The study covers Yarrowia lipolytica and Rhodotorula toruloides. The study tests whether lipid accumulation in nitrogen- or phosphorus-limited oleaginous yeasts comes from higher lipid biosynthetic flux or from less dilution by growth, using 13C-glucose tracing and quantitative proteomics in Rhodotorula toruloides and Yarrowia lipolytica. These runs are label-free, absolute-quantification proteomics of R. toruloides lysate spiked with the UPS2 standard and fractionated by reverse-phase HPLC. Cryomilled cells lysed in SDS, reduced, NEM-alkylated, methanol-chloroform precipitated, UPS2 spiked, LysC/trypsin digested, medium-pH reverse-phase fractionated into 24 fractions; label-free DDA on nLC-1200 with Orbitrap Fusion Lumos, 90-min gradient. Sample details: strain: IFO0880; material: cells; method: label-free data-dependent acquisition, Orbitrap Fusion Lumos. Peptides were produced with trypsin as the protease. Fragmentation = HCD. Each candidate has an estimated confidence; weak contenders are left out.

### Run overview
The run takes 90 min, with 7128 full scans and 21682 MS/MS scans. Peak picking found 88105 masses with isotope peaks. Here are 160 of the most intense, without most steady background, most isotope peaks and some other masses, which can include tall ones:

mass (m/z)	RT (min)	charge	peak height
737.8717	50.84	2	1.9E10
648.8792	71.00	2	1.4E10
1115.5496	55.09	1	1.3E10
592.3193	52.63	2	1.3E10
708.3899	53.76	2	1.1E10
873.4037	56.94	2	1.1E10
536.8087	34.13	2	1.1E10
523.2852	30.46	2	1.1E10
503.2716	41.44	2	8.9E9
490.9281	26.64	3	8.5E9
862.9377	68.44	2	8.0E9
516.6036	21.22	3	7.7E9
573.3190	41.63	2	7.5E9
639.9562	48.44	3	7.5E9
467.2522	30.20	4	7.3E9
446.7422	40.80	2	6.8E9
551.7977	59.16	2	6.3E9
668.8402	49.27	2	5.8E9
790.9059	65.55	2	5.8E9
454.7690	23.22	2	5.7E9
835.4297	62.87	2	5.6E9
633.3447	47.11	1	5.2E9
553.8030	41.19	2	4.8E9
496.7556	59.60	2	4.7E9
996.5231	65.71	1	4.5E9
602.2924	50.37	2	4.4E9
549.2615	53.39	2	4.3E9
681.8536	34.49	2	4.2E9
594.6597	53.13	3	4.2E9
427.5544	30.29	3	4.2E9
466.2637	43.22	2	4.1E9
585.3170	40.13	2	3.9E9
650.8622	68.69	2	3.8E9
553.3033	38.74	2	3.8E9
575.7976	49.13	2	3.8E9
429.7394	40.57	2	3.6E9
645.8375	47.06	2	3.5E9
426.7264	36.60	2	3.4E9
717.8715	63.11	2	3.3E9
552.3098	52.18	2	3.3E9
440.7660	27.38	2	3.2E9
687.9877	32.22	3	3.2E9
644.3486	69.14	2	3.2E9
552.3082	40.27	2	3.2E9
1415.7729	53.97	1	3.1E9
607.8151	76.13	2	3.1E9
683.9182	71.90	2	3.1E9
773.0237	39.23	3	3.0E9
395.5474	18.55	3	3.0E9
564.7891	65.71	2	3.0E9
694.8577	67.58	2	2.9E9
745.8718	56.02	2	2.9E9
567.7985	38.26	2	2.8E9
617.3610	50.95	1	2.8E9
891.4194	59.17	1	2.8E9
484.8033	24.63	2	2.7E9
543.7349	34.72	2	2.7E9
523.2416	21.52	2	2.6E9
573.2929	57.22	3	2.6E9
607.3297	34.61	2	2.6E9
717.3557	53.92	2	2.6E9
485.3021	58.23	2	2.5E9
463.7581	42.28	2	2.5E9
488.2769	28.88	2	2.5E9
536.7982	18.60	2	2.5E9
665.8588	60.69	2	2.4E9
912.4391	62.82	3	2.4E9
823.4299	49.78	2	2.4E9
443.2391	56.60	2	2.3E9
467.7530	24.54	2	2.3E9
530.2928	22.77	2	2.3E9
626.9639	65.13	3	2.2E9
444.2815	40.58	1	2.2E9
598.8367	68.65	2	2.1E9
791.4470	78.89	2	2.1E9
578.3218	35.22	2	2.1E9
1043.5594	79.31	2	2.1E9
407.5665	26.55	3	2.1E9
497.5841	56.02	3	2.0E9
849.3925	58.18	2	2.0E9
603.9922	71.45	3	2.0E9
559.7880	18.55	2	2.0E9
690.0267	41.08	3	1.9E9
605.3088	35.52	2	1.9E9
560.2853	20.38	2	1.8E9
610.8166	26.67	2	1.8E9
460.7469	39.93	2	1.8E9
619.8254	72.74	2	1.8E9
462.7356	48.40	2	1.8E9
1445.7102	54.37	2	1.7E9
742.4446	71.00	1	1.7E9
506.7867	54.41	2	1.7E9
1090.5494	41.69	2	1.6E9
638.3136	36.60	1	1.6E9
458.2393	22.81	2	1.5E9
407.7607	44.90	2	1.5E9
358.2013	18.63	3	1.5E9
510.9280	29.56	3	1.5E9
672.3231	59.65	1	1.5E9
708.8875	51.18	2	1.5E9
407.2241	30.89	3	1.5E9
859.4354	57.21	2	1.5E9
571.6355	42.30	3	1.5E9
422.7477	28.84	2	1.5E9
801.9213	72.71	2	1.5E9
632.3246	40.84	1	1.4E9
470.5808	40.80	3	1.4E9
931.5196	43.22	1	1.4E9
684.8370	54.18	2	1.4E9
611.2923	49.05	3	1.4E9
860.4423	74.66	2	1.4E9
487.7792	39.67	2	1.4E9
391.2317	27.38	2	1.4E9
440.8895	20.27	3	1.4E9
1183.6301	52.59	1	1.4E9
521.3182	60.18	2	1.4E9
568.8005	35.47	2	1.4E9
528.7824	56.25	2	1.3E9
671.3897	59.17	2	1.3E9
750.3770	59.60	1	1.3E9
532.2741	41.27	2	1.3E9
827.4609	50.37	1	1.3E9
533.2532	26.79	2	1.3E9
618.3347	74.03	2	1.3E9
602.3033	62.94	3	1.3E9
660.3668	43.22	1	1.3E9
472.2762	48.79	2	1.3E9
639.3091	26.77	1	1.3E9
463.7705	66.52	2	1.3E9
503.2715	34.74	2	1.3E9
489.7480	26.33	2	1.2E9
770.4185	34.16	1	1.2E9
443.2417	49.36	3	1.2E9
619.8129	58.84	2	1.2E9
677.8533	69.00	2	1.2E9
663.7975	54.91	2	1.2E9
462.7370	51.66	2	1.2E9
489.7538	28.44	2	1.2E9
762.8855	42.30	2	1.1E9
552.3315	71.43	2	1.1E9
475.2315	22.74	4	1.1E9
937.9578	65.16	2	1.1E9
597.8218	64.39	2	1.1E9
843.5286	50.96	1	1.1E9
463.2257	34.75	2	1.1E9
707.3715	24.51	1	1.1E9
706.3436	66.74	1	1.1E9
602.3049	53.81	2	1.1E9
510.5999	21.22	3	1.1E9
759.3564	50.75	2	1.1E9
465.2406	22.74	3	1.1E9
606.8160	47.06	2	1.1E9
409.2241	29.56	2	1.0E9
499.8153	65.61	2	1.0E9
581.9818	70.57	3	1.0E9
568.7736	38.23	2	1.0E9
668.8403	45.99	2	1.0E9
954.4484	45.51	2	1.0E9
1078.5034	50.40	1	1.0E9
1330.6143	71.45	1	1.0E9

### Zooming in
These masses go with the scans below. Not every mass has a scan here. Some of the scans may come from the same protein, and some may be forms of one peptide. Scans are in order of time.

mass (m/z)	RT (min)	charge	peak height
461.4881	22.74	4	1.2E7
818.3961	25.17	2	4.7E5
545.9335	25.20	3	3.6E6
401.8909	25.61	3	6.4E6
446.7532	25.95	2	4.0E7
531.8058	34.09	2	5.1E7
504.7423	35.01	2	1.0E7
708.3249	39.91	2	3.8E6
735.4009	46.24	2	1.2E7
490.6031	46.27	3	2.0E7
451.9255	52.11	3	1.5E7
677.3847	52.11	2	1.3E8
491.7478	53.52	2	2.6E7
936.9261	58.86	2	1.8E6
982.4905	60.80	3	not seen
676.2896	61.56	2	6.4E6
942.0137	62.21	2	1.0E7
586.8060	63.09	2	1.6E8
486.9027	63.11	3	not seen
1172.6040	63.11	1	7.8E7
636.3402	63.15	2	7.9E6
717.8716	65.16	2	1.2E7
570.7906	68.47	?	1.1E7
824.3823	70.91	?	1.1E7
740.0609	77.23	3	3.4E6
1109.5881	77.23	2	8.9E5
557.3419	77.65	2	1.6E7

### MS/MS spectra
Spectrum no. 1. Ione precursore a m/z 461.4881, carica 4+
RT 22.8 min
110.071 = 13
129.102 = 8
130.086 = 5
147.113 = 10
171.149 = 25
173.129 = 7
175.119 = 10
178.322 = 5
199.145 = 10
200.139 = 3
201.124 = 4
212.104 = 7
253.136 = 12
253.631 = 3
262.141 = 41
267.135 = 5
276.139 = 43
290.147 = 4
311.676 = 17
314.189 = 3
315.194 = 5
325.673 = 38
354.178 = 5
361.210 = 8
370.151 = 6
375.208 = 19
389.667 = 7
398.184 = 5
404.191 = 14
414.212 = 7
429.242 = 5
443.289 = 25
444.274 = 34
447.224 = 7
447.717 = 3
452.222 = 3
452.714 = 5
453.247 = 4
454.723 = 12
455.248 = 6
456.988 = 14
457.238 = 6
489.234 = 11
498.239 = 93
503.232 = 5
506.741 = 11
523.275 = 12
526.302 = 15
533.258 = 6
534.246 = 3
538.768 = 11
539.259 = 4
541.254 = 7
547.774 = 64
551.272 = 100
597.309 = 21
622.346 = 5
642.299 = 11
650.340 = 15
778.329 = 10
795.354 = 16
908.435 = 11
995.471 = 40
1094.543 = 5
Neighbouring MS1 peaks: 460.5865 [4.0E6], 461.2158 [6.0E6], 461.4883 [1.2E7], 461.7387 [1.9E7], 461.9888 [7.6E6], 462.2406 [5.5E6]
Top hit: ERQHVVVSLH[+15.9949]THNDR
ID confidence: 90%
Source protein: 2-isopropylmalate synthase (FGENESH: predicted gene_7.356, A0A0K3CHY4)
Annotation: 175.12: y1 | 290.15: y2 | 404.19: y3 | 541.25: y4 | 642.30: y5 | 795.35: y6 | 398.18: y6++ | 908.44: y7 | 454.72: y7++ | 995.47: y8 | 498.24: y8++ | 1094.54: y9 | 547.77: y9++ | 597.31: y10++ | 414.21: b3 | 551.27: b4 | 276.14: b4++ | 650.34: b5 | 325.67: b5++ | 375.21: b6++ | 778.33: y6-NH3 | 389.67: y6-NH3++ | 489.23: y8-H2O++ | 538.77: y9-H2O++ | 539.26: y9-NH3++ | 533.26: b4-H2O | 534.25: b4-NH3 | 267.14: b4-H2O++ | 523.28: a4 | 622.35: a5 | 456.99: precursor-H2O++++ | 457.24: precursor-NH3++++ | 171.15: int(VV-CO) | 173.13: int(SL-CO) | 199.15: int(VV) | 201.12: int(SL) | 354.18: int(SLH[+15.9949]) | 453.25: int(VSLH[+15.9949]) | 110.07: immonium H

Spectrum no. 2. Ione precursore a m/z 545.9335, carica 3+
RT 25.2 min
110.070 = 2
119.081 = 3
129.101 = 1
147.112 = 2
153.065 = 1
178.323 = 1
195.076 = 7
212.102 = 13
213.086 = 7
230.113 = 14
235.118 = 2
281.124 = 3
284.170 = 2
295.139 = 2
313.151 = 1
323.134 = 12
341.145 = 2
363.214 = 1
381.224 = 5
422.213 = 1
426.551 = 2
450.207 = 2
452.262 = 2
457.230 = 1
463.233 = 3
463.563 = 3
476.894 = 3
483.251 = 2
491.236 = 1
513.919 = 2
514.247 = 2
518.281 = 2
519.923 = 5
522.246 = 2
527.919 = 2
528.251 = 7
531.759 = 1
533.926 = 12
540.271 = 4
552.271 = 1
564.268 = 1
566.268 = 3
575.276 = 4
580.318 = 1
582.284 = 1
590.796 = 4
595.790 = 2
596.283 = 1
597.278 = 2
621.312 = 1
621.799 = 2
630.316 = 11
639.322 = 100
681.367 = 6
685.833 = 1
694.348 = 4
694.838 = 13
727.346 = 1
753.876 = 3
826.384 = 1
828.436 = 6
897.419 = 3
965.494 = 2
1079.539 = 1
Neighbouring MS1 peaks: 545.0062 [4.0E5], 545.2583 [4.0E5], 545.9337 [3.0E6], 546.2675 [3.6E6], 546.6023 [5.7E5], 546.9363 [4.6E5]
Top hit: [+42.0106]-STQPTNHFTQAPHK
ID confidence: 99%
Source protein: alanine--glyoxylate transaminase (FGENESH: predicted gene_1.400, A0A0K3C4I8)
Annotation: 147.11: y1 | 284.17: y2 | 381.22: y3 | 452.26: y4 | 580.32: y5 | 681.37: y6 | 828.44: y7 | 965.49: y8 | 483.25: y8++ | 1079.54: y9 | 540.27: y9++ | 590.80: y10++ | 639.32: y11++ | 426.55: y11+++ | 753.88: y13++ | 129.10: y1-H2O | 363.21: y3-H2O | 531.76: y9-NH3++ | 582.28: y10-NH3++ | 630.32: y11-H2O++ | 694.35: y12-H2O++ | 694.84: y12-NH3++ | 213.09: b2-H2O | 341.15: b3-H2O | 212.10: int(TQ-H2O) | 230.11: int(TQ) | 235.12: int(PH) | 295.14: int(PTN-H2O) | 313.15: int(PTN) | 450.21: int(PTNH) | 597.28: int(PTNHF) | 110.07: immonium H

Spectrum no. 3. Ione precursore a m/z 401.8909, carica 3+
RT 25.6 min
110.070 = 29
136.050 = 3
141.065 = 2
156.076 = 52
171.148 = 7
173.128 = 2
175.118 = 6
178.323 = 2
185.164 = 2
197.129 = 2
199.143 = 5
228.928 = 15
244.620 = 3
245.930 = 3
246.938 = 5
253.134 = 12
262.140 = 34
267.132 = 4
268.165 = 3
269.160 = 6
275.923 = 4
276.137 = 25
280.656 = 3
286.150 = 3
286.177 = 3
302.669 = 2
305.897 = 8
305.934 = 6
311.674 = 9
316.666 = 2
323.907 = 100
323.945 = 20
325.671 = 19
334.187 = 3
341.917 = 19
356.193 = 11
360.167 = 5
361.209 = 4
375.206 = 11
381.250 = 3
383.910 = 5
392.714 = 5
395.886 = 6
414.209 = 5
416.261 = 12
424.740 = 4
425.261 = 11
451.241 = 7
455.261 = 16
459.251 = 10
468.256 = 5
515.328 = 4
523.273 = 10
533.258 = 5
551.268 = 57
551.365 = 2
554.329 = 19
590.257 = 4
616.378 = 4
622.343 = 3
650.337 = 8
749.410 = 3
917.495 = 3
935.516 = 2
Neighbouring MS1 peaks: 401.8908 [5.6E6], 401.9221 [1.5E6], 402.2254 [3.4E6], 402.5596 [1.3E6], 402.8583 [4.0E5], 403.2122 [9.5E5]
Against scan 1, this peptide measures about 639.27 Da lighter. Shared peaks include scan 1's b3, b4, b4++, b5, b5++ and b6++. Shifted by that mass: scan 1's y6 to 156.08 (y1 here), y7 to 269.16 (y2 here), y8 to 356.19 (y3 here), y9 to 455.26 (y4 here).
Top hit: ERQHVVVSLH
ID confidence: 99%
Source protein: 2-isopropylmalate synthase (FGENESH: predicted gene_7.356, A0A0K3CHY4)
Annotation: 156.08: y1 | 269.16: y2 | 356.19: y3 | 455.26: y4 | 554.33: y5 | 286.15: b2 | 414.21: b3 | 551.27: b4 | 276.14: b4++ | 650.34: b5 | 325.67: b5++ | 749.41: b6 | 375.21: b6++ | 424.74: b7++ | 468.26: b8++ | 533.26: b4-H2O | 267.13: b4-H2O++ | 316.67: b5-H2O++ | 917.50: b8-H2O | 459.25: b8-H2O++ | 523.27: a4 | 622.34: a5 | 395.89: precursor-H2O+++ | 171.15: int(VV-CO) | 199.14: int(VV) | 268.17: int(VVS-H2O) | 286.18: int(VVS) | 110.07: immonium H

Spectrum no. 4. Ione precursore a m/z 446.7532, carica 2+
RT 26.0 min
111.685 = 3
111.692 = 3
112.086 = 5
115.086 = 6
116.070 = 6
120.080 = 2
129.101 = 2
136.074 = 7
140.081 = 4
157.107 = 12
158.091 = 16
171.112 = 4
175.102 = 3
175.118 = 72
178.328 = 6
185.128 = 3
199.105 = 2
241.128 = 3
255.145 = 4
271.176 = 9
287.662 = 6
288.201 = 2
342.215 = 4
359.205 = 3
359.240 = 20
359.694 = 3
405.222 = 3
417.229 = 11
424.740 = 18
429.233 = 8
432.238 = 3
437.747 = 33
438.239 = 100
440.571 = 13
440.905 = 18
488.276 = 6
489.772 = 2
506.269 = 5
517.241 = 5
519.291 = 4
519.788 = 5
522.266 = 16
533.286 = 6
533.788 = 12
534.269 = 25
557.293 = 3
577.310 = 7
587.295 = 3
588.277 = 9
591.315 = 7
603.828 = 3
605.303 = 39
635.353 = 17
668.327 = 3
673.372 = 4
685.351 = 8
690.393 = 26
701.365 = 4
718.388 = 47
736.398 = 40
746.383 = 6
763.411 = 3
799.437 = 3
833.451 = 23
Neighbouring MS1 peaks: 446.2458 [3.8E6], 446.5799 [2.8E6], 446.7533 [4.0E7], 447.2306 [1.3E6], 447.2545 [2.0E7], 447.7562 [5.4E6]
Top hit: RTFEALR
ID confidence: 99%
Source protein: 2-isopropylmalate synthase (FGENESH: predicted gene_7.356, A0A0K3CHY4)
Annotation: 175.12: y1 | 288.20: y2 | 359.24: y3 | 488.28: y4 | 635.35: y5 | 736.40: y6 | 405.22: b3 | 534.27: b4 | 605.30: b5 | 718.39: b6 | 359.69: b6++ | 157.11: y1-H2O | 158.09: y1-NH3 | 271.18: y2-NH3 | 342.22: y3-NH3 | 241.13: b2-NH3 | 517.24: b4-NH3 | 587.30: b5-H2O | 588.28: b5-NH3 | 701.37: b6-NH3 | 506.27: a4 | 577.31: a5 | 690.39: a6 | 437.75: precursor-H2O++ | 438.24: precursor-NH3++ | 185.13: int(AL) | 112.09: immonium R-NH3 | 120.08: immonium F

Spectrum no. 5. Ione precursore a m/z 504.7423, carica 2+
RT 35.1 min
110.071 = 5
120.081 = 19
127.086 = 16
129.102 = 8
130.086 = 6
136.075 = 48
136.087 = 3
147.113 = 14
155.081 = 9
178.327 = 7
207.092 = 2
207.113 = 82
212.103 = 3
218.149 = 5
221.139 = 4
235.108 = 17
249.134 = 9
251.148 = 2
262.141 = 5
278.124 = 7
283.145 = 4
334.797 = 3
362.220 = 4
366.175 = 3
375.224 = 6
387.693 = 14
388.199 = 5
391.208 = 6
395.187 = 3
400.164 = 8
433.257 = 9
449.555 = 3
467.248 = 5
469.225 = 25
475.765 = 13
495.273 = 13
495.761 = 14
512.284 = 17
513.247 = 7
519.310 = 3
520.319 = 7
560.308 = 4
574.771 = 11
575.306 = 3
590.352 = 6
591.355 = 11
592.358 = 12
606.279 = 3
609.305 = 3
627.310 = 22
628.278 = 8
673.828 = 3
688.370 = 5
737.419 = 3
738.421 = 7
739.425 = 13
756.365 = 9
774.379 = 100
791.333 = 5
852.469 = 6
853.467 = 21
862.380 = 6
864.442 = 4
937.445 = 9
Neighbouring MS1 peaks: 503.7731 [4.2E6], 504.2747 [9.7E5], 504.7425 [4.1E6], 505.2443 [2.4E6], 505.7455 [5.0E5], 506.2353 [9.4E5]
Top hit: AYFDHLDK
ID confidence: 99%
Source protein: Alpha-1,2-mannosyltransferase, glycosyltransferase family 15 protein (Rt10032_c16g5761, A0A511KQF1)
Annotation: 147.11: y1 | 262.14: y2 | 375.22: y3 | 512.28: y4 | 627.31: y5 | 774.38: y6 | 387.69: y6++ | 937.45: y7 | 469.23: y7++ | 235.11: b2 | 862.38: b7 | 129.10: y1-H2O | 130.09: y1-NH3 | 609.31: y5-H2O | 756.37: y6-H2O | 207.11: a2 | 251.15: int(HL) | 366.18: int(DHL) | 400.16: int(FDH) | 513.25: int(FDHL) | 110.07: immonium H | 120.08: immonium F | 136.08: immonium Y

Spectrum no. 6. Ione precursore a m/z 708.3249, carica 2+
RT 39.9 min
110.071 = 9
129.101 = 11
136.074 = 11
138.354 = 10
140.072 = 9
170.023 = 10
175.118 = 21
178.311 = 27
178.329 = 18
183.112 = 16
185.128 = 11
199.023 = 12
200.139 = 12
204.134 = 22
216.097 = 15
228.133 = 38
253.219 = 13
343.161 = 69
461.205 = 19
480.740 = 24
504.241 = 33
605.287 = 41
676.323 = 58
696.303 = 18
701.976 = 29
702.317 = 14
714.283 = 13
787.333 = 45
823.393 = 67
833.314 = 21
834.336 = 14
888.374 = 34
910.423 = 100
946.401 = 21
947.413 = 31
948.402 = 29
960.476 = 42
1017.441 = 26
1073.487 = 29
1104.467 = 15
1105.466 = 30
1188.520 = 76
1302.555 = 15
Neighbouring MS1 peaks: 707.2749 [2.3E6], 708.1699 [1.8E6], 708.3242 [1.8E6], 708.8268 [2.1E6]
Top hit: LNDYSFATGQDGK
ID confidence: 99%
Source protein: 2-isopropylmalate synthase (FGENESH: predicted gene_7.356, A0A0K3CHY4)
Annotation: 204.13: y2 | 504.24: y5 | 605.29: y6 | 676.32: y7 | 823.39: y8 | 910.42: y9 | 1073.49: y10 | 1188.52: y11 | 1302.56: y12 | 228.13: b2 | 343.16: b3 | 129.10: y1-H2O | 200.14: a2 | 136.07: immonium Y

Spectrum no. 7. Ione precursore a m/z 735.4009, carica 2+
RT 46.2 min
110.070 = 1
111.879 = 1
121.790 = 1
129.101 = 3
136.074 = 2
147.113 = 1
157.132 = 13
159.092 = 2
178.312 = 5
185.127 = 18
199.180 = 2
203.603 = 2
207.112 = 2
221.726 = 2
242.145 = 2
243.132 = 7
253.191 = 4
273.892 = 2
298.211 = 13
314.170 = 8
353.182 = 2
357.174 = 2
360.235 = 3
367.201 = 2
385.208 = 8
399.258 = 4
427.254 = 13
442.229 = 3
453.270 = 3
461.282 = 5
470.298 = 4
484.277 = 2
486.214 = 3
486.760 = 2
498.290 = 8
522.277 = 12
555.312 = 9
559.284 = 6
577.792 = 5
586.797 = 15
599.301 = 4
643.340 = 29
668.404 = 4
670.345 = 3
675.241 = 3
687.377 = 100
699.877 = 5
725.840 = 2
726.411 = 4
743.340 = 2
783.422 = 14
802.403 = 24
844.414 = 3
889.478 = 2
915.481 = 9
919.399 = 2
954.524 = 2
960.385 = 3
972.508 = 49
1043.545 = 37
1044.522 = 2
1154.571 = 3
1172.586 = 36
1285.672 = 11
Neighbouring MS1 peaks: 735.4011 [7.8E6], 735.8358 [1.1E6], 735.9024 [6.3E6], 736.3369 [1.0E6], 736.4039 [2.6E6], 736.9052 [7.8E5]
Top hit: ALIEAGLDPETGRK
ID confidence: 99%
Source protein: Palmitoyltransferase (AAT19DRAFT_11040, A0A2S9ZYS6)
Annotation: 147.11: y1 | 360.24: y3 | 461.28: y4 | 687.38: y6 | 802.40: y7 | 915.48: y8 | 972.51: y9 | 486.76: y9++ | 1043.55: y10 | 522.28: y10++ | 1172.59: y11 | 586.80: y11++ | 1285.67: y12 | 643.34: y12++ | 699.88: y13++ | 185.13: b2 | 298.21: b3 | 427.25: b4 | 498.29: b5 | 555.31: b6 | 783.42: b8 | 129.10: y1-H2O | 670.35: y6-NH3 | 1154.57: y11-H2O | 577.79: y11-H2O++ | 157.13: a2 | 399.26: a4 | 470.30: a5 | 243.13: int(IE) | 314.17: int(IEA) | 357.17: int(AGLD)

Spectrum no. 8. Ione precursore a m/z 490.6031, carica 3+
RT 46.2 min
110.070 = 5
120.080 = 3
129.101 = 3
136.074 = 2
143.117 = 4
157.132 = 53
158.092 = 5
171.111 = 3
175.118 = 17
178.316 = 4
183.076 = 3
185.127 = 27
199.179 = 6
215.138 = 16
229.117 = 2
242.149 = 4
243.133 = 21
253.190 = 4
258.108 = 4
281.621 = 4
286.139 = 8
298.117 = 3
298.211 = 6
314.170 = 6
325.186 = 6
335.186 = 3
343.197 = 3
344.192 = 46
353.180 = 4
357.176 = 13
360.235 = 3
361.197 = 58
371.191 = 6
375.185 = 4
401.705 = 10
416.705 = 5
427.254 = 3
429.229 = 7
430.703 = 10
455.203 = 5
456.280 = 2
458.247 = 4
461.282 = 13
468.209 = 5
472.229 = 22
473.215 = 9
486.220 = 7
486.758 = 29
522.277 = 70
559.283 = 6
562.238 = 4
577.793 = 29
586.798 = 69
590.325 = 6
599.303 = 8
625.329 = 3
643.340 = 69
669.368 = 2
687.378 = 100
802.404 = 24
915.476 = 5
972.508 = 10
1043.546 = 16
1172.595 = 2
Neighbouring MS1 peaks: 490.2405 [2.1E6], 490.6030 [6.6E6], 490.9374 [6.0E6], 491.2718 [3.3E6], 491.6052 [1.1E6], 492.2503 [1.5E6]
The same neutral mass as scan 7, at another charge and at about the same time. The peaks in common include that scan's y7, y9, y9++, y10, y10++, y11, y11++ and y12++.
Top hit: ALIEAGLDPETGRK
ID confidence: 99%
Source protein: Palmitoyltransferase (AAT19DRAFT_11040, A0A2S9ZYS6)
Annotation: 360.24: y3 | 461.28: y4 | 590.33: y5 | 687.38: y6 | 344.19: y6++ | 802.40: y7 | 401.71: y7++ | 458.25: y8++ | 972.51: y9 | 486.76: y9++ | 1043.55: y10 | 522.28: y10++ | 1172.60: y11 | 586.80: y11++ | 643.34: y12++ | 429.23: y12+++ | 185.13: b2 | 298.21: b3 | 427.25: b4 | 129.10: y1-H2O | 669.37: y6-H2O | 335.19: y6-H2O++ | 577.79: y11-H2O++ | 157.13: a2 | 143.12: int(GL-CO) | 171.11: int(GL) | 215.14: int(IE-CO) | 229.12: int(LD) | 242.15: int(AGL) | 243.13: int(IE) | 258.11: int(EAG) | 286.14: int(GLD) | 314.17: int(IEA) | 357.18: int(AGLD) | 371.19: int(IEAG)

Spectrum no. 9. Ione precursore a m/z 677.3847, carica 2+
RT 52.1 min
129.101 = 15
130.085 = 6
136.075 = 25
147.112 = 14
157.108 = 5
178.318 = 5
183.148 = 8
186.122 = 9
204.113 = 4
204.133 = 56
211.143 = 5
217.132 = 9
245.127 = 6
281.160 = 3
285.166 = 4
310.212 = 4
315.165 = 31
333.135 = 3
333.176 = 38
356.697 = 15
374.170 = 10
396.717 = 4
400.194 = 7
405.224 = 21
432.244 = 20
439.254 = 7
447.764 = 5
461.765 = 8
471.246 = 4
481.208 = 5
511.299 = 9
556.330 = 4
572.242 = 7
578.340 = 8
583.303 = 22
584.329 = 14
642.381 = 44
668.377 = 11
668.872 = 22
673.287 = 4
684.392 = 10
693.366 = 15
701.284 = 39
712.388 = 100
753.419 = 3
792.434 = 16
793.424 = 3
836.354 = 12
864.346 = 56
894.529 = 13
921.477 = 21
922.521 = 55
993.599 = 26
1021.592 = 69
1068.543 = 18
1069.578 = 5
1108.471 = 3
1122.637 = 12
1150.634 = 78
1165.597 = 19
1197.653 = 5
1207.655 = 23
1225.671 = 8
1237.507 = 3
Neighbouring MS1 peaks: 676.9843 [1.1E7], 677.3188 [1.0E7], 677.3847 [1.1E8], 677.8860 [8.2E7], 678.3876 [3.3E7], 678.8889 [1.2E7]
Top hit: RQWLQPLVEGK
ID confidence: 99%
Source protein: Acyl-CoA dehydrogenase/oxidase, N-terminal and middle domain-containing protein (FGENESH: predicted gene_12.305, A0A0K3CKX0)
Annotation: 147.11: y1 | 204.13: y2 | 333.18: y3 | 432.24: y4 | 642.38: y6 | 1197.65: y10 | 285.17: b2 | 471.25: b3 | 584.33: b4 | 712.39: b5 | 356.70: b5++ | 405.22: b6++ | 922.52: b7 | 461.77: b7++ | 1021.59: b8 | 511.30: b8++ | 1150.63: b9 | 1207.66: b10 | 129.10: y1-H2O | 130.09: y1-NH3 | 186.12: y2-H2O | 315.17: y3-H2O | 753.42: y7-NH3 | 556.33: a4 | 684.39: a5 | 894.53: a7 | 993.60: a8 | 1122.64: a9 | 668.38: precursor-H2O++ | 668.87: precursor-NH3++ | 183.15: int(PL-CO) | 211.14: int(PL) | 310.21: int(PLV) | 439.25: int(PLVE)

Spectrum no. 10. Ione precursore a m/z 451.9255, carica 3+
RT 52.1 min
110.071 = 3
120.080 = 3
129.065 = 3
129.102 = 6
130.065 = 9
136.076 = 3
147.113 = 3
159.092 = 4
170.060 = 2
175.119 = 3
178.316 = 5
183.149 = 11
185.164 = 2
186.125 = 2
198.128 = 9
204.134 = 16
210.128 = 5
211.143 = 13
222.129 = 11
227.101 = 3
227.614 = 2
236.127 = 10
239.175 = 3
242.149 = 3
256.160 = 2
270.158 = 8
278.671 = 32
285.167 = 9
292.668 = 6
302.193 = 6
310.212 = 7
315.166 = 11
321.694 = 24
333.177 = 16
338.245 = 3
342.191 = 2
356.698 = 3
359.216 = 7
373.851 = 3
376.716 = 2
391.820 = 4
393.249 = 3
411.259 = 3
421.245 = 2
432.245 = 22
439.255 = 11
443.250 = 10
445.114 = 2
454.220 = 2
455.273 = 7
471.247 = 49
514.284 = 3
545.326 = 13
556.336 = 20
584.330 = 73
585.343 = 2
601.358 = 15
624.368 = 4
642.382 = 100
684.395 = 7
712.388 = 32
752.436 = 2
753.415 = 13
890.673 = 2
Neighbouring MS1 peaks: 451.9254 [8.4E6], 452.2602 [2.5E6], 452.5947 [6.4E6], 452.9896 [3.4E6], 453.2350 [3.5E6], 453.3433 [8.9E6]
The same neutral mass as scan 9, at another charge and at about the same time. Shared peaks include scan 9's b4, b5, b5++, y1, y2, y3, y4 and y6.
Top hit: RQWLQPLVEGK
ID confidence: 99%
Source protein: Acyl-CoA dehydrogenase/oxidase, N-terminal and middle domain-containing protein (FGENESH: predicted gene_12.305, A0A0K3CKX0)
Annotation: 147.11: y1 | 204.13: y2 | 333.18: y3 | 432.25: y4 | 545.33: y5 | 642.38: y6 | 321.69: y6++ | 285.17: b2 | 471.25: b3 | 236.13: b3++ | 584.33: b4 | 292.67: b4++ | 712.39: b5 | 356.70: b5++ | 129.10: y1-H2O | 186.13: y2-H2O | 315.17: y3-H2O | 624.37: y6-H2O | 752.44: y7-H2O | 753.42: y7-NH3 | 376.72: y7-H2O++ | 454.22: b3-NH3 | 227.61: b3-NH3++ | 443.25: a3 | 556.34: a4 | 684.40: a5 | 183.15: int(PL-CO) | 211.14: int(PL) | 242.15: int(LQ) | 310.21: int(PLV) | 439.26: int(PLVE) | 159.09: immonium W

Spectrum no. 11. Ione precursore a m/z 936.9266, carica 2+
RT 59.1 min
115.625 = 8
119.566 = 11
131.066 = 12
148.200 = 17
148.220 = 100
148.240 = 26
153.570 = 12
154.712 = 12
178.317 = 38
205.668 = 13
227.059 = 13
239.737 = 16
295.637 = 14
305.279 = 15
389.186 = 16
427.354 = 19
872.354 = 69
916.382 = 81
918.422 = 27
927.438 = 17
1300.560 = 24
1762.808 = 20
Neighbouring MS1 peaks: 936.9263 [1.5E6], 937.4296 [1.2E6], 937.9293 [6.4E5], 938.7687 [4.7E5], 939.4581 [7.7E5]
Top hit: unknown

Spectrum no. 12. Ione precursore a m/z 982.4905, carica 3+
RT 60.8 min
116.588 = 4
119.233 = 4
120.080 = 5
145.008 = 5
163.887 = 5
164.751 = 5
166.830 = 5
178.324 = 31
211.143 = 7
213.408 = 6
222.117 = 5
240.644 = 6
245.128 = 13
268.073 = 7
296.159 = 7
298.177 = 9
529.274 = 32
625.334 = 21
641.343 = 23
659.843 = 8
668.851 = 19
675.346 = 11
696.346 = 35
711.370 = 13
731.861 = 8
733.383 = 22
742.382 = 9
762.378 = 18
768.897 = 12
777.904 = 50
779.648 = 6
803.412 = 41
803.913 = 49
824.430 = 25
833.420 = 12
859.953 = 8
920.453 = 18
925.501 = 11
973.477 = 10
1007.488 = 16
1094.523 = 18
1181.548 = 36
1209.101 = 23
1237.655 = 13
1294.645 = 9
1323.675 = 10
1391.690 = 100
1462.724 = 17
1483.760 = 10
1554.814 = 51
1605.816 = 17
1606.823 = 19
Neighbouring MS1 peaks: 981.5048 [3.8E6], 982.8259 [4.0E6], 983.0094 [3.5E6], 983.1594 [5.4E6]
Top hit: RSPSTPPTPTNLSFAPLSSSSASGSSTPAR
ID confidence: 90%
Source protein: non-specific serine/threonine protein kinase (FGENESH: predicted gene_6.197, A0A0K3CCE8)
Annotation: 675.35: y7 | 762.38: y8 | 833.42: y9 | 920.45: y10 | 1007.49: y11 | 1094.52: y12 | 1181.55: y13 | 1294.65: y14 | 1391.69: y15 | 696.35: y15++ | 1462.72: y16 | 731.86: y16++ | 1209.10: y25++ | 529.27: b5 | 824.43: b8 | 625.33: b12++ | 668.85: b13++ | 1483.76: b14 | 742.38: b14++ | 1554.81: b15 | 777.90: b15++ | 659.84: b13-H2O++ | 733.38: b14-H2O++ | 768.90: b15-H2O++ | 211.14: int(PL) | 298.18: int(PLS) | 120.08: immonium F

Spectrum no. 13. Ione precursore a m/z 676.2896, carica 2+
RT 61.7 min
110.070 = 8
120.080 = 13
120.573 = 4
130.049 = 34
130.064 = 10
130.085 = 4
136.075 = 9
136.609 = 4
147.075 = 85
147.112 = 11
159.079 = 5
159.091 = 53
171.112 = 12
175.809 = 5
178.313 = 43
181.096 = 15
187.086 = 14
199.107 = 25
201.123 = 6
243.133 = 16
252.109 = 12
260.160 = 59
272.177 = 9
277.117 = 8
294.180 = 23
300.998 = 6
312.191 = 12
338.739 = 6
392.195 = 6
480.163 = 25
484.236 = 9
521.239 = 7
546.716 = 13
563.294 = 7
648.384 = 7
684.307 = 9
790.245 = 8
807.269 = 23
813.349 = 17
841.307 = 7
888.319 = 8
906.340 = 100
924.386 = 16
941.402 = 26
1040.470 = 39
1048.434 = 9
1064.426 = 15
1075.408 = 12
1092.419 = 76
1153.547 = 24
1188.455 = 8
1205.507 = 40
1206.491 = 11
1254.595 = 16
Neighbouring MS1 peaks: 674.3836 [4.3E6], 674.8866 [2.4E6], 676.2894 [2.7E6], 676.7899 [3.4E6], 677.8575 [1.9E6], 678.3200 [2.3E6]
Top hit: NHC[+125.0477]PDDVWLQ
ID confidence: 99%
Source protein: 2-isopropylmalate synthase (FGENESH: predicted gene_7.356, A0A0K3CHY4)
Annotation: 147.08: y1 | 260.16: y2 | 252.11: b2 | 480.16: b3 | 807.27: b6 | 906.34: b7 | 1092.42: b8 | 546.72: b8++ | 1205.51: b9 | 130.05: y1-NH3 | 243.13: y2-NH3 | 790.25: b6-NH3 | 888.32: b7-H2O | 1075.41: b8-NH3 | 1064.43: a8 | 110.07: immonium H | 159.09: immonium W

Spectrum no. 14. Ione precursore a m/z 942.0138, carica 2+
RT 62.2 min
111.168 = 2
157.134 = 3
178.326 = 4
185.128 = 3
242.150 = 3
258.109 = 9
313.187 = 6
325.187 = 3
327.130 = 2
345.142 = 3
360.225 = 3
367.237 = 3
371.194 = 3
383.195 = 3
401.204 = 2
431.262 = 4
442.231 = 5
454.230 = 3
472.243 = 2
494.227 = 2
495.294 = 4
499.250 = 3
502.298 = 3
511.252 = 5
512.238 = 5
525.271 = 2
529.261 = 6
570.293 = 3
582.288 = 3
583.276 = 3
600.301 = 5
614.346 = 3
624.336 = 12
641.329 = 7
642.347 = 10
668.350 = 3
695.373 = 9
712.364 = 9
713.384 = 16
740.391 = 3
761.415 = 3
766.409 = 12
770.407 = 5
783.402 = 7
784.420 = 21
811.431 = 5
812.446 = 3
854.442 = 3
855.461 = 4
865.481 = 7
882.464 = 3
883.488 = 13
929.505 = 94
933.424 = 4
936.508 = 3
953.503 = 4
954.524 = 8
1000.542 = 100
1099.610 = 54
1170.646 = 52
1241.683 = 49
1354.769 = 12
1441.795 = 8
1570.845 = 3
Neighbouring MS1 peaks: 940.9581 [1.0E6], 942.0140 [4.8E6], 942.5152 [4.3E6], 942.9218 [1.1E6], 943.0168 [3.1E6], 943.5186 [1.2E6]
Top hit: ALQESLAAVAPATSAAAAAAK
ID confidence: 99%
Source protein: alanine--glyoxylate transaminase (FGENESH: predicted gene_1.400, A0A0K3C4I8)
Annotation: 360.23: y4 | 431.26: y5 | 502.30: y6 | 761.42: y9 | 929.51: y11 | 1000.54: y12 | 1099.61: y13 | 1170.65: y14 | 1241.68: y15 | 1354.77: y16 | 1441.80: y17 | 1570.85: y18 | 185.13: b2 | 313.19: b3 | 442.23: b4 | 529.26: b5 | 642.35: b6 | 713.38: b7 | 784.42: b8 | 883.49: b9 | 954.52: b10 | 511.25: b5-H2O | 512.24: b5-NH3 | 624.34: b6-H2O | 695.37: b7-H2O | 766.41: b8-H2O | 865.48: b9-H2O | 936.51: b10-H2O | 157.13: a2 | 614.35: a6 | 242.15: int(LQ) | 258.11: int(QE) | 327.13: int(QES-H2O) | 345.14: int(QES) | 371.19: int(LQE) | 401.20: int(ESLA) | 499.25: int(PATSAA)

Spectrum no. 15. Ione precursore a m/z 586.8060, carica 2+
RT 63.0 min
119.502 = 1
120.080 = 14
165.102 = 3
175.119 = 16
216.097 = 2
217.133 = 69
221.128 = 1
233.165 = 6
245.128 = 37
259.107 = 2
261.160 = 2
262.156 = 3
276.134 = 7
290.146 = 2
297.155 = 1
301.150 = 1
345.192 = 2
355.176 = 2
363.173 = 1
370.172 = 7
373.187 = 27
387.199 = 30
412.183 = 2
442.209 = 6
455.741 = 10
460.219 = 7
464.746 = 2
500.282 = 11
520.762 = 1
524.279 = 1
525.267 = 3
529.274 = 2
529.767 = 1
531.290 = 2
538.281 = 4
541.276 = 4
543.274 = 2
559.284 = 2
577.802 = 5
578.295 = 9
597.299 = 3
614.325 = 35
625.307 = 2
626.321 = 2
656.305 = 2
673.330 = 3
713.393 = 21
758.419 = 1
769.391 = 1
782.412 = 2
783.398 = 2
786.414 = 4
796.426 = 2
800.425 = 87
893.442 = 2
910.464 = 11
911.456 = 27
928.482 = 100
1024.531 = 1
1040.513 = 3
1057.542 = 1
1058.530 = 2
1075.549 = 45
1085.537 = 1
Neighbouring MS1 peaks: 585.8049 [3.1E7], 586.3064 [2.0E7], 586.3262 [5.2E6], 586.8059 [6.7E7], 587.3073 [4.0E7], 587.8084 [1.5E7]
Top hit: PFQSVNLPDR
ID confidence: 99%
Source protein: 2-isopropylmalate synthase (FGENESH: predicted gene_7.356, A0A0K3CHY4)
Annotation: 175.12: y1 | 290.15: y2 | 387.20: y3 | 500.28: y4 | 614.33: y5 | 713.39: y6 | 800.43: y7 | 928.48: y8 | 464.75: y8++ | 1075.55: y9 | 538.28: y9++ | 245.13: b2 | 373.19: b3 | 460.22: b4 | 559.28: b5 | 673.33: b6 | 786.41: b7 | 370.17: y3-NH3 | 597.30: y5-NH3 | 782.41: y7-H2O | 783.40: y7-NH3 | 911.46: y8-NH3 | 455.74: y8-H2O++ | 1057.54: y9-H2O | 1058.53: y9-NH3 | 529.27: y9-H2O++ | 529.77: y9-NH3++ | 355.18: b3-H2O | 442.21: b4-H2O | 541.28: b5-H2O | 656.31: b6-NH3 | 769.39: b7-NH3 | 217.13: a2 | 345.19: a3 | 531.29: a5 | 758.42: a7 | 577.80: precursor-H2O++ | 578.30: precursor-NH3++ | 216.10: int(QS) | 276.13: int(FQ) | 301.15: int(SVN) | 120.08: immonium F

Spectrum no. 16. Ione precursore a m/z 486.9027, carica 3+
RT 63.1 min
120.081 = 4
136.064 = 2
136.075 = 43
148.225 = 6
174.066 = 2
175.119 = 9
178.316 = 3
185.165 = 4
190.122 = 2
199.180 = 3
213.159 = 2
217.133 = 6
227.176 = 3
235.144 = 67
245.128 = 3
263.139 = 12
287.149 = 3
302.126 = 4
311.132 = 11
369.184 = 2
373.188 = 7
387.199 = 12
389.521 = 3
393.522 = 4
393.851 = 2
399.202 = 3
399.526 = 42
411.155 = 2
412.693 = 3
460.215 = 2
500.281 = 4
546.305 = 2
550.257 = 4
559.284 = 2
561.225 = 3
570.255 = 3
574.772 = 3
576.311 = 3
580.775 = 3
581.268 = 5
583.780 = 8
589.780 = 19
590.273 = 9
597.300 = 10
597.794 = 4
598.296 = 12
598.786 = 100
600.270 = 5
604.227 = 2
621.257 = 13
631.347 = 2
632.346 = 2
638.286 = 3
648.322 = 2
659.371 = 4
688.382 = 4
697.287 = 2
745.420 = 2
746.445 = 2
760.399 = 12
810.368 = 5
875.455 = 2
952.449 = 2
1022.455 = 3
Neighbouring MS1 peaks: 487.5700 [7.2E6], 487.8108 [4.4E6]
Top hit: YVPFQSVNLPDR with an aluminium ion in place of three protons (+23.958 Da); the site is not settled
ID confidence: 90%
Source protein: 2-isopropylmalate synthase (FGENESH: predicted gene_7.356, A0A0K3CHY4)
Annotation: 175.12: y1 | 411.16: y3 | 638.29: y5 | 369.18: y6++ | 412.69: y7++ | 952.45: y8 | 550.26: y9++ | 598.79: y10++ | 399.53: y10+++ | 648.32: y11++ | 263.14: b2 | 621.26: y5-NH3 | 311.13: y5-NH3++ | 589.78: y10-H2O++ | 590.27: y10-NH3++ | 245.13: b2-H2O | 235.14: a2 | 373.19: int(PFQ) | 559.28: int(PFQSV) | 120.08: immonium F | 136.08: immonium Y

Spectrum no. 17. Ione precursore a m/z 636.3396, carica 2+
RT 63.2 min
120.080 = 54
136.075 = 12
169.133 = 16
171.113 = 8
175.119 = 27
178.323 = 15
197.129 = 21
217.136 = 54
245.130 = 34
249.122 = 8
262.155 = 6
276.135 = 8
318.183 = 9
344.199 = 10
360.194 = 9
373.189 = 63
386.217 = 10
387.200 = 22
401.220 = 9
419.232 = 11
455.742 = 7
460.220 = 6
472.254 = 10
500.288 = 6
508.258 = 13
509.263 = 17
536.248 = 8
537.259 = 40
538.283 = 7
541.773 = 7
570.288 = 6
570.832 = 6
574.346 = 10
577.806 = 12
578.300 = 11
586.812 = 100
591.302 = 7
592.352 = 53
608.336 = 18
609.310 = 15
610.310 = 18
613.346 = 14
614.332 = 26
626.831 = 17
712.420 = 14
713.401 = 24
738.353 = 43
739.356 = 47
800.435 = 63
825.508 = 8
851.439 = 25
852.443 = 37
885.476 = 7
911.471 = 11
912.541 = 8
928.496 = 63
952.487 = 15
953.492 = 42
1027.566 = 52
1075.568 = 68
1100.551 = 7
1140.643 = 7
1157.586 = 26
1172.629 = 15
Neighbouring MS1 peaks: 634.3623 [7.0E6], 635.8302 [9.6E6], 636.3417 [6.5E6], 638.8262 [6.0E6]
Relative to scan 15, this peptide measures about 99.07 Da heavier. Shared peaks include scan 15's y3, y4, y5, y6, y7, y8, y9 and y9++. Shifted by that mass: scan 15's b2 to 344.20 (b3 here), b3 to 472.25 (b4 here), b7 to 885.48 (b8 here).
Top hit: VPFQSVNLPDR
ID confidence: 99%
Source protein: 2-isopropylmalate synthase (FGENESH: predicted gene_7.356, A0A0K3CHY4)
Annotation: 175.12: y1 | 387.20: y3 | 500.29: y4 | 614.33: y5 | 713.40: y6 | 800.44: y7 | 928.50: y8 | 1075.57: y9 | 538.28: y9++ | 1172.63: y10 | 586.81: y10++ | 197.13: b2 | 344.20: b3 | 472.25: b4 | 885.48: b8 | 911.47: y8-NH3 | 455.74: y8-H2O++ | 577.81: y10-H2O++ | 578.30: y10-NH3++ | 169.13: a2 | 217.14: int(PF-CO) | 245.13: int(PF) | 276.14: int(FQ) | 373.19: int(PFQ) | 460.22: int(PFQS) | 120.08: immonium F

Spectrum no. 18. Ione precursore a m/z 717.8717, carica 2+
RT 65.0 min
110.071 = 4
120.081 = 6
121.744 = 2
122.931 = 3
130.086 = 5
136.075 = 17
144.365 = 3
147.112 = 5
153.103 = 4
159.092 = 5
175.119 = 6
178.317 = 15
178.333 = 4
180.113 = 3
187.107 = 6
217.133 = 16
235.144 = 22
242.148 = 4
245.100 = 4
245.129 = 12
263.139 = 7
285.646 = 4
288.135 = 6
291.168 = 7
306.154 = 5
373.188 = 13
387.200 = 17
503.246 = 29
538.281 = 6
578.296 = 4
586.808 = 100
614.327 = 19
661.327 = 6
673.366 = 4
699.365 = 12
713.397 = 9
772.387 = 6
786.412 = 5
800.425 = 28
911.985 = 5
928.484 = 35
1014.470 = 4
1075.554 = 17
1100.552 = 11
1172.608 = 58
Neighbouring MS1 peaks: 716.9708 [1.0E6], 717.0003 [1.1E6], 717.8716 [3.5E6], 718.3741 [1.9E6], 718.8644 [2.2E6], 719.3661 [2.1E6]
Compared with scan 16, this peptide measures about 23.96 Da lighter. Shared peaks include that scan's b2 and y1. Shifted by that mass, divided by the ion's charge: that scan's y3 to 387.20, y5 to 614.33, y8 to 928.48, y9++ to 538.28, y10++ to 586.81.
Top hit: YVPFQSVNLPDR
ID confidence: 99%
Source protein: 2-isopropylmalate synthase (FGENESH: predicted gene_7.356, A0A0K3CHY4)
Annotation: 175.12: y1 | 387.20: y3 | 614.33: y5 | 713.40: y6 | 800.43: y7 | 928.48: y8 | 1075.55: y9 | 538.28: y9++ | 1172.61: y10 | 586.81: y10++ | 263.14: b2 | 578.30: y10-NH3++ | 245.13: b2-H2O | 235.14: a2 | 187.11: int(SV) | 373.19: int(PFQ) | 120.08: immonium F | 136.08: immonium Y

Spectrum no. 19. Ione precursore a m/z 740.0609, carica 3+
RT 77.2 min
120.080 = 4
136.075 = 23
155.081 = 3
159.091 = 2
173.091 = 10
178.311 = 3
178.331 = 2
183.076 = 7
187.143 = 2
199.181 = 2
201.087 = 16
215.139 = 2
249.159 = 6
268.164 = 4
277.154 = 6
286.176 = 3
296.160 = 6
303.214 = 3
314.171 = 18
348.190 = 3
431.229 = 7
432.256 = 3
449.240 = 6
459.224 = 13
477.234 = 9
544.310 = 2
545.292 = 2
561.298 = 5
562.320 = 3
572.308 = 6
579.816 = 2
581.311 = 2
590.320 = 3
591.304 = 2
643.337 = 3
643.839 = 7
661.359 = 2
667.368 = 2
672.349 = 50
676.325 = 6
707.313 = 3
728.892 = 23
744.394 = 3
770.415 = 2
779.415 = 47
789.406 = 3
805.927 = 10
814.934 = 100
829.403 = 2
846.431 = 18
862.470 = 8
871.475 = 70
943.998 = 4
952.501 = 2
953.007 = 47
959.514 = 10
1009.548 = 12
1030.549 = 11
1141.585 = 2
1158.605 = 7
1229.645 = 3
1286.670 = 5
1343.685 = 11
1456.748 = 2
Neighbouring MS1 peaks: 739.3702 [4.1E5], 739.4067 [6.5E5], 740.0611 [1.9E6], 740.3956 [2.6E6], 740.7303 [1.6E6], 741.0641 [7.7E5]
Top hit: EALYLATLGGAQALGLDEERK
ID confidence: 99%
Source protein: BY PROTMAP: gi|472582158|gb|EMS19854.1| guanine deaminase [Rhodosporidium toruloides NP11] gi|647399740|emb|CDR44723.1| RHTO0S09e07998g1_1 [Rhodosporidium toruloides] (FGENESH: predicted gene_11.15, A0A0K3CL24)
Annotation: 303.21: y2 | 432.26: y3 | 561.30: y4 | 676.33: y5 | 789.41: y6 | 846.43: y7 | 959.51: y8 | 1030.55: y9 | 1158.61: y10 | 1229.65: y11 | 1286.67: y12 | 643.84: y12++ | 1343.69: y13 | 672.35: y13++ | 728.89: y14++ | 779.42: y15++ | 814.93: y16++ | 871.48: y17++ | 953.01: y18++ | 1009.55: y19++ | 201.09: b2 | 314.17: b3 | 477.23: b4 | 590.32: b5 | 661.36: b6 | 829.40: y7-NH3 | 1141.59: y10-NH3 | 770.42: y15-H2O++ | 805.93: y16-H2O++ | 862.47: y17-H2O++ | 944.00: y18-H2O++ | 183.08: b2-H2O | 296.16: b3-H2O | 459.22: b4-H2O | 572.31: b5-H2O | 744.39: b7-H2O | 173.09: a2 | 286.18: a3 | 449.24: a4 | 562.32: a5 | 187.14: int(TL-CO) | 215.14: int(TL) | 249.16: int(LY-CO) | 277.15: int(LY) | 348.19: int(ALY) | 136.08: immonium Y

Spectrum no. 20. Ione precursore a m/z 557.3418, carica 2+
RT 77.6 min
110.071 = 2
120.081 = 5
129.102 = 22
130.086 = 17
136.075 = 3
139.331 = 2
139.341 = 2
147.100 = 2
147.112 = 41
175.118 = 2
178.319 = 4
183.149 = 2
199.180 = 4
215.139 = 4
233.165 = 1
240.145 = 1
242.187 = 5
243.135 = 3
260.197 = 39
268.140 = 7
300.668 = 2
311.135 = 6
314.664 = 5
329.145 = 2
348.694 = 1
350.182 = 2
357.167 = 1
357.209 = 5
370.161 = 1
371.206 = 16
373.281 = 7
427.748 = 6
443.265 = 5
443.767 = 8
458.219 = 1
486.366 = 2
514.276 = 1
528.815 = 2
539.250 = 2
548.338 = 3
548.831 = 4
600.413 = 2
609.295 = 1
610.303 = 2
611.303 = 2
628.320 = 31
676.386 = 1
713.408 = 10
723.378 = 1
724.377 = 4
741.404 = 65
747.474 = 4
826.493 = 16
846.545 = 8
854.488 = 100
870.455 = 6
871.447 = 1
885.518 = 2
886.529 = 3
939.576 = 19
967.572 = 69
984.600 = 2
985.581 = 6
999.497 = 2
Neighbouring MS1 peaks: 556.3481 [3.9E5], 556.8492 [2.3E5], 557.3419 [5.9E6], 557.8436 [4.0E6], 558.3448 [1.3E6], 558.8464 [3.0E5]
Top hit: [-17.0265]-QRVFNLLLK
ID confidence: 99%
Source protein: 2-isopropylmalate synthase (FGENESH: predicted gene_7.356, A0A0K3CHY4)
Annotation: 147.11: y1 | 260.20: y2 | 373.28: y3 | 486.37: y4 | 600.41: y5 | 747.47: y6 | 846.55: y7 | 268.14: b2 | 514.28: b4 | 628.32: b5 | 314.66: b5++ | 741.40: b6 | 371.21: b6++ | 854.49: b7 | 427.75: b7++ | 967.57: b8 | 129.10: y1-H2O | 130.09: y1-NH3 | 242.19: y2-H2O | 350.18: b3-NH3 | 724.38: b6-NH3 | 240.15: a2 | 713.41: a6 | 826.49: a7 | 939.58: a8 | 548.34: precursor-H2O++ | 548.83: precursor-NH3++ | 120.08: immonium F

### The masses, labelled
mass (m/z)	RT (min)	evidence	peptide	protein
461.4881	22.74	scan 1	ERQHVVVSLH[+15.9949]THNDR	2-isopropylmalate synthase (A0A0K3CHY4)
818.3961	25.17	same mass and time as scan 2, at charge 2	[+42.0106]-STQPTNHFTQAPHK	alanine--glyoxylate transaminase (A0A0K3C4I8)
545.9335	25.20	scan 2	[+42.0106]-STQPTNHFTQAPHK	alanine--glyoxylate transaminase (A0A0K3C4I8)
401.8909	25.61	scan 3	ERQHVVVSLH	2-isopropylmalate synthase (A0A0K3CHY4)
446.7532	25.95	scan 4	RTFEALR	2-isopropylmalate synthase (A0A0K3CHY4)
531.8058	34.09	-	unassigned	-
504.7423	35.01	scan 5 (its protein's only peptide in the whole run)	AYFDHLDK	Alpha-1,2-mannosyltransferase, glycosyltransferase family 15 protein (A0A511KQF1) (rests on one peptide)
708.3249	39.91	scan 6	LNDYSFATGQDGK	2-isopropylmalate synthase (A0A0K3CHY4)
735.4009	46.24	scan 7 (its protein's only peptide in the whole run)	ALIEAGLDPETGRK	Palmitoyltransferase (A0A2S9ZYS6) (rests on one peptide)
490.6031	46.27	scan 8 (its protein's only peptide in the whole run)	ALIEAGLDPETGRK	Palmitoyltransferase (A0A2S9ZYS6) (rests on one peptide)
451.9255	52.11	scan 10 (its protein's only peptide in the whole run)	RQWLQPLVEGK	Acyl-CoA dehydrogenase/oxidase, N-terminal and middle domain-containing protein (A0A0K3CKX0) (rests on one peptide)
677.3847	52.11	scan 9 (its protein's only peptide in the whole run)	RQWLQPLVEGK	Acyl-CoA dehydrogenase/oxidase, N-terminal and middle domain-containing protein (A0A0K3CKX0) (rests on one peptide)
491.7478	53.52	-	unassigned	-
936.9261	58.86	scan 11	unassigned	-
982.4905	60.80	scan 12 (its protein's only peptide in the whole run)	RSPSTPPTPTNLSFAPLSSSSASGSSTPAR	non-specific serine/threonine protein kinase (A0A0K3CCE8) (rests on one peptide)
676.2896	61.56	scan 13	NHC[+125.0477]PDDVWLQ	2-isopropylmalate synthase (A0A0K3CHY4)
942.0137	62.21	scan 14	ALQESLAAVAPATSAAAAAAK	alanine--glyoxylate transaminase (A0A0K3C4I8)
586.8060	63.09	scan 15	PFQSVNLPDR	2-isopropylmalate synthase (A0A0K3CHY4)
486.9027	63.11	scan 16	YVPFQSVNLPDR, carrying an aluminium ion in place of three protons (+23.958 Da) at an undetermined site	2-isopropylmalate synthase (A0A0K3CHY4)
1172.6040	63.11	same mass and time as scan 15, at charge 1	PFQSVNLPDR	2-isopropylmalate synthase (A0A0K3CHY4)
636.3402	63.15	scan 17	VPFQSVNLPDR	2-isopropylmalate synthase (A0A0K3CHY4)
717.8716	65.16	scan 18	YVPFQSVNLPDR	2-isopropylmalate synthase (A0A0K3CHY4)
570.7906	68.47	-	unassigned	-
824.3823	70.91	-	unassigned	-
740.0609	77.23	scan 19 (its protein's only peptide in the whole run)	EALYLATLGGAQALGLDEERK	BY PROTMAP: gi|472582158|gb|EMS19854.1| guanine deaminase [Rhodosporidium toruloides NP11] gi|647399740|emb|CDR44723.1| RHTO0S09e07998g1_1 [Rhodosporidium toruloides] (A0A0K3CL24) (rests on one peptide)
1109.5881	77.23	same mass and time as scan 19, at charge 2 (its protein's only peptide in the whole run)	EALYLATLGGAQALGLDEERK	BY PROTMAP: gi|472582158|gb|EMS19854.1| guanine deaminase [Rhodosporidium toruloides NP11] gi|647399740|emb|CDR44723.1| RHTO0S09e07998g1_1 [Rhodosporidium toruloides] (A0A0K3CL24) (rests on one peptide)
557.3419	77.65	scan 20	[-17.0265]-QRVFNLLLK	2-isopropylmalate synthase (A0A0K3CHY4)

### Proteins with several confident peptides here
- Scans 1, 3, 4, 6, 13, 15, 16, 17, 18 and 20: 9 peptides of 2-isopropylmalate synthase (FGENESH: predicted gene_7.356, A0A0K3CHY4). These scans cover residues 36-47, 82-90, 118-127, 139-145, 270-284 and 483-495 of its 614 residues.
- Scans 2 and 14: 2 peptides of alanine--glyoxylate transaminase (FGENESH: predicted gene_1.400, A0A0K3C4I8). These scans cover residues 2-15 and 378-398 of its 401 residues.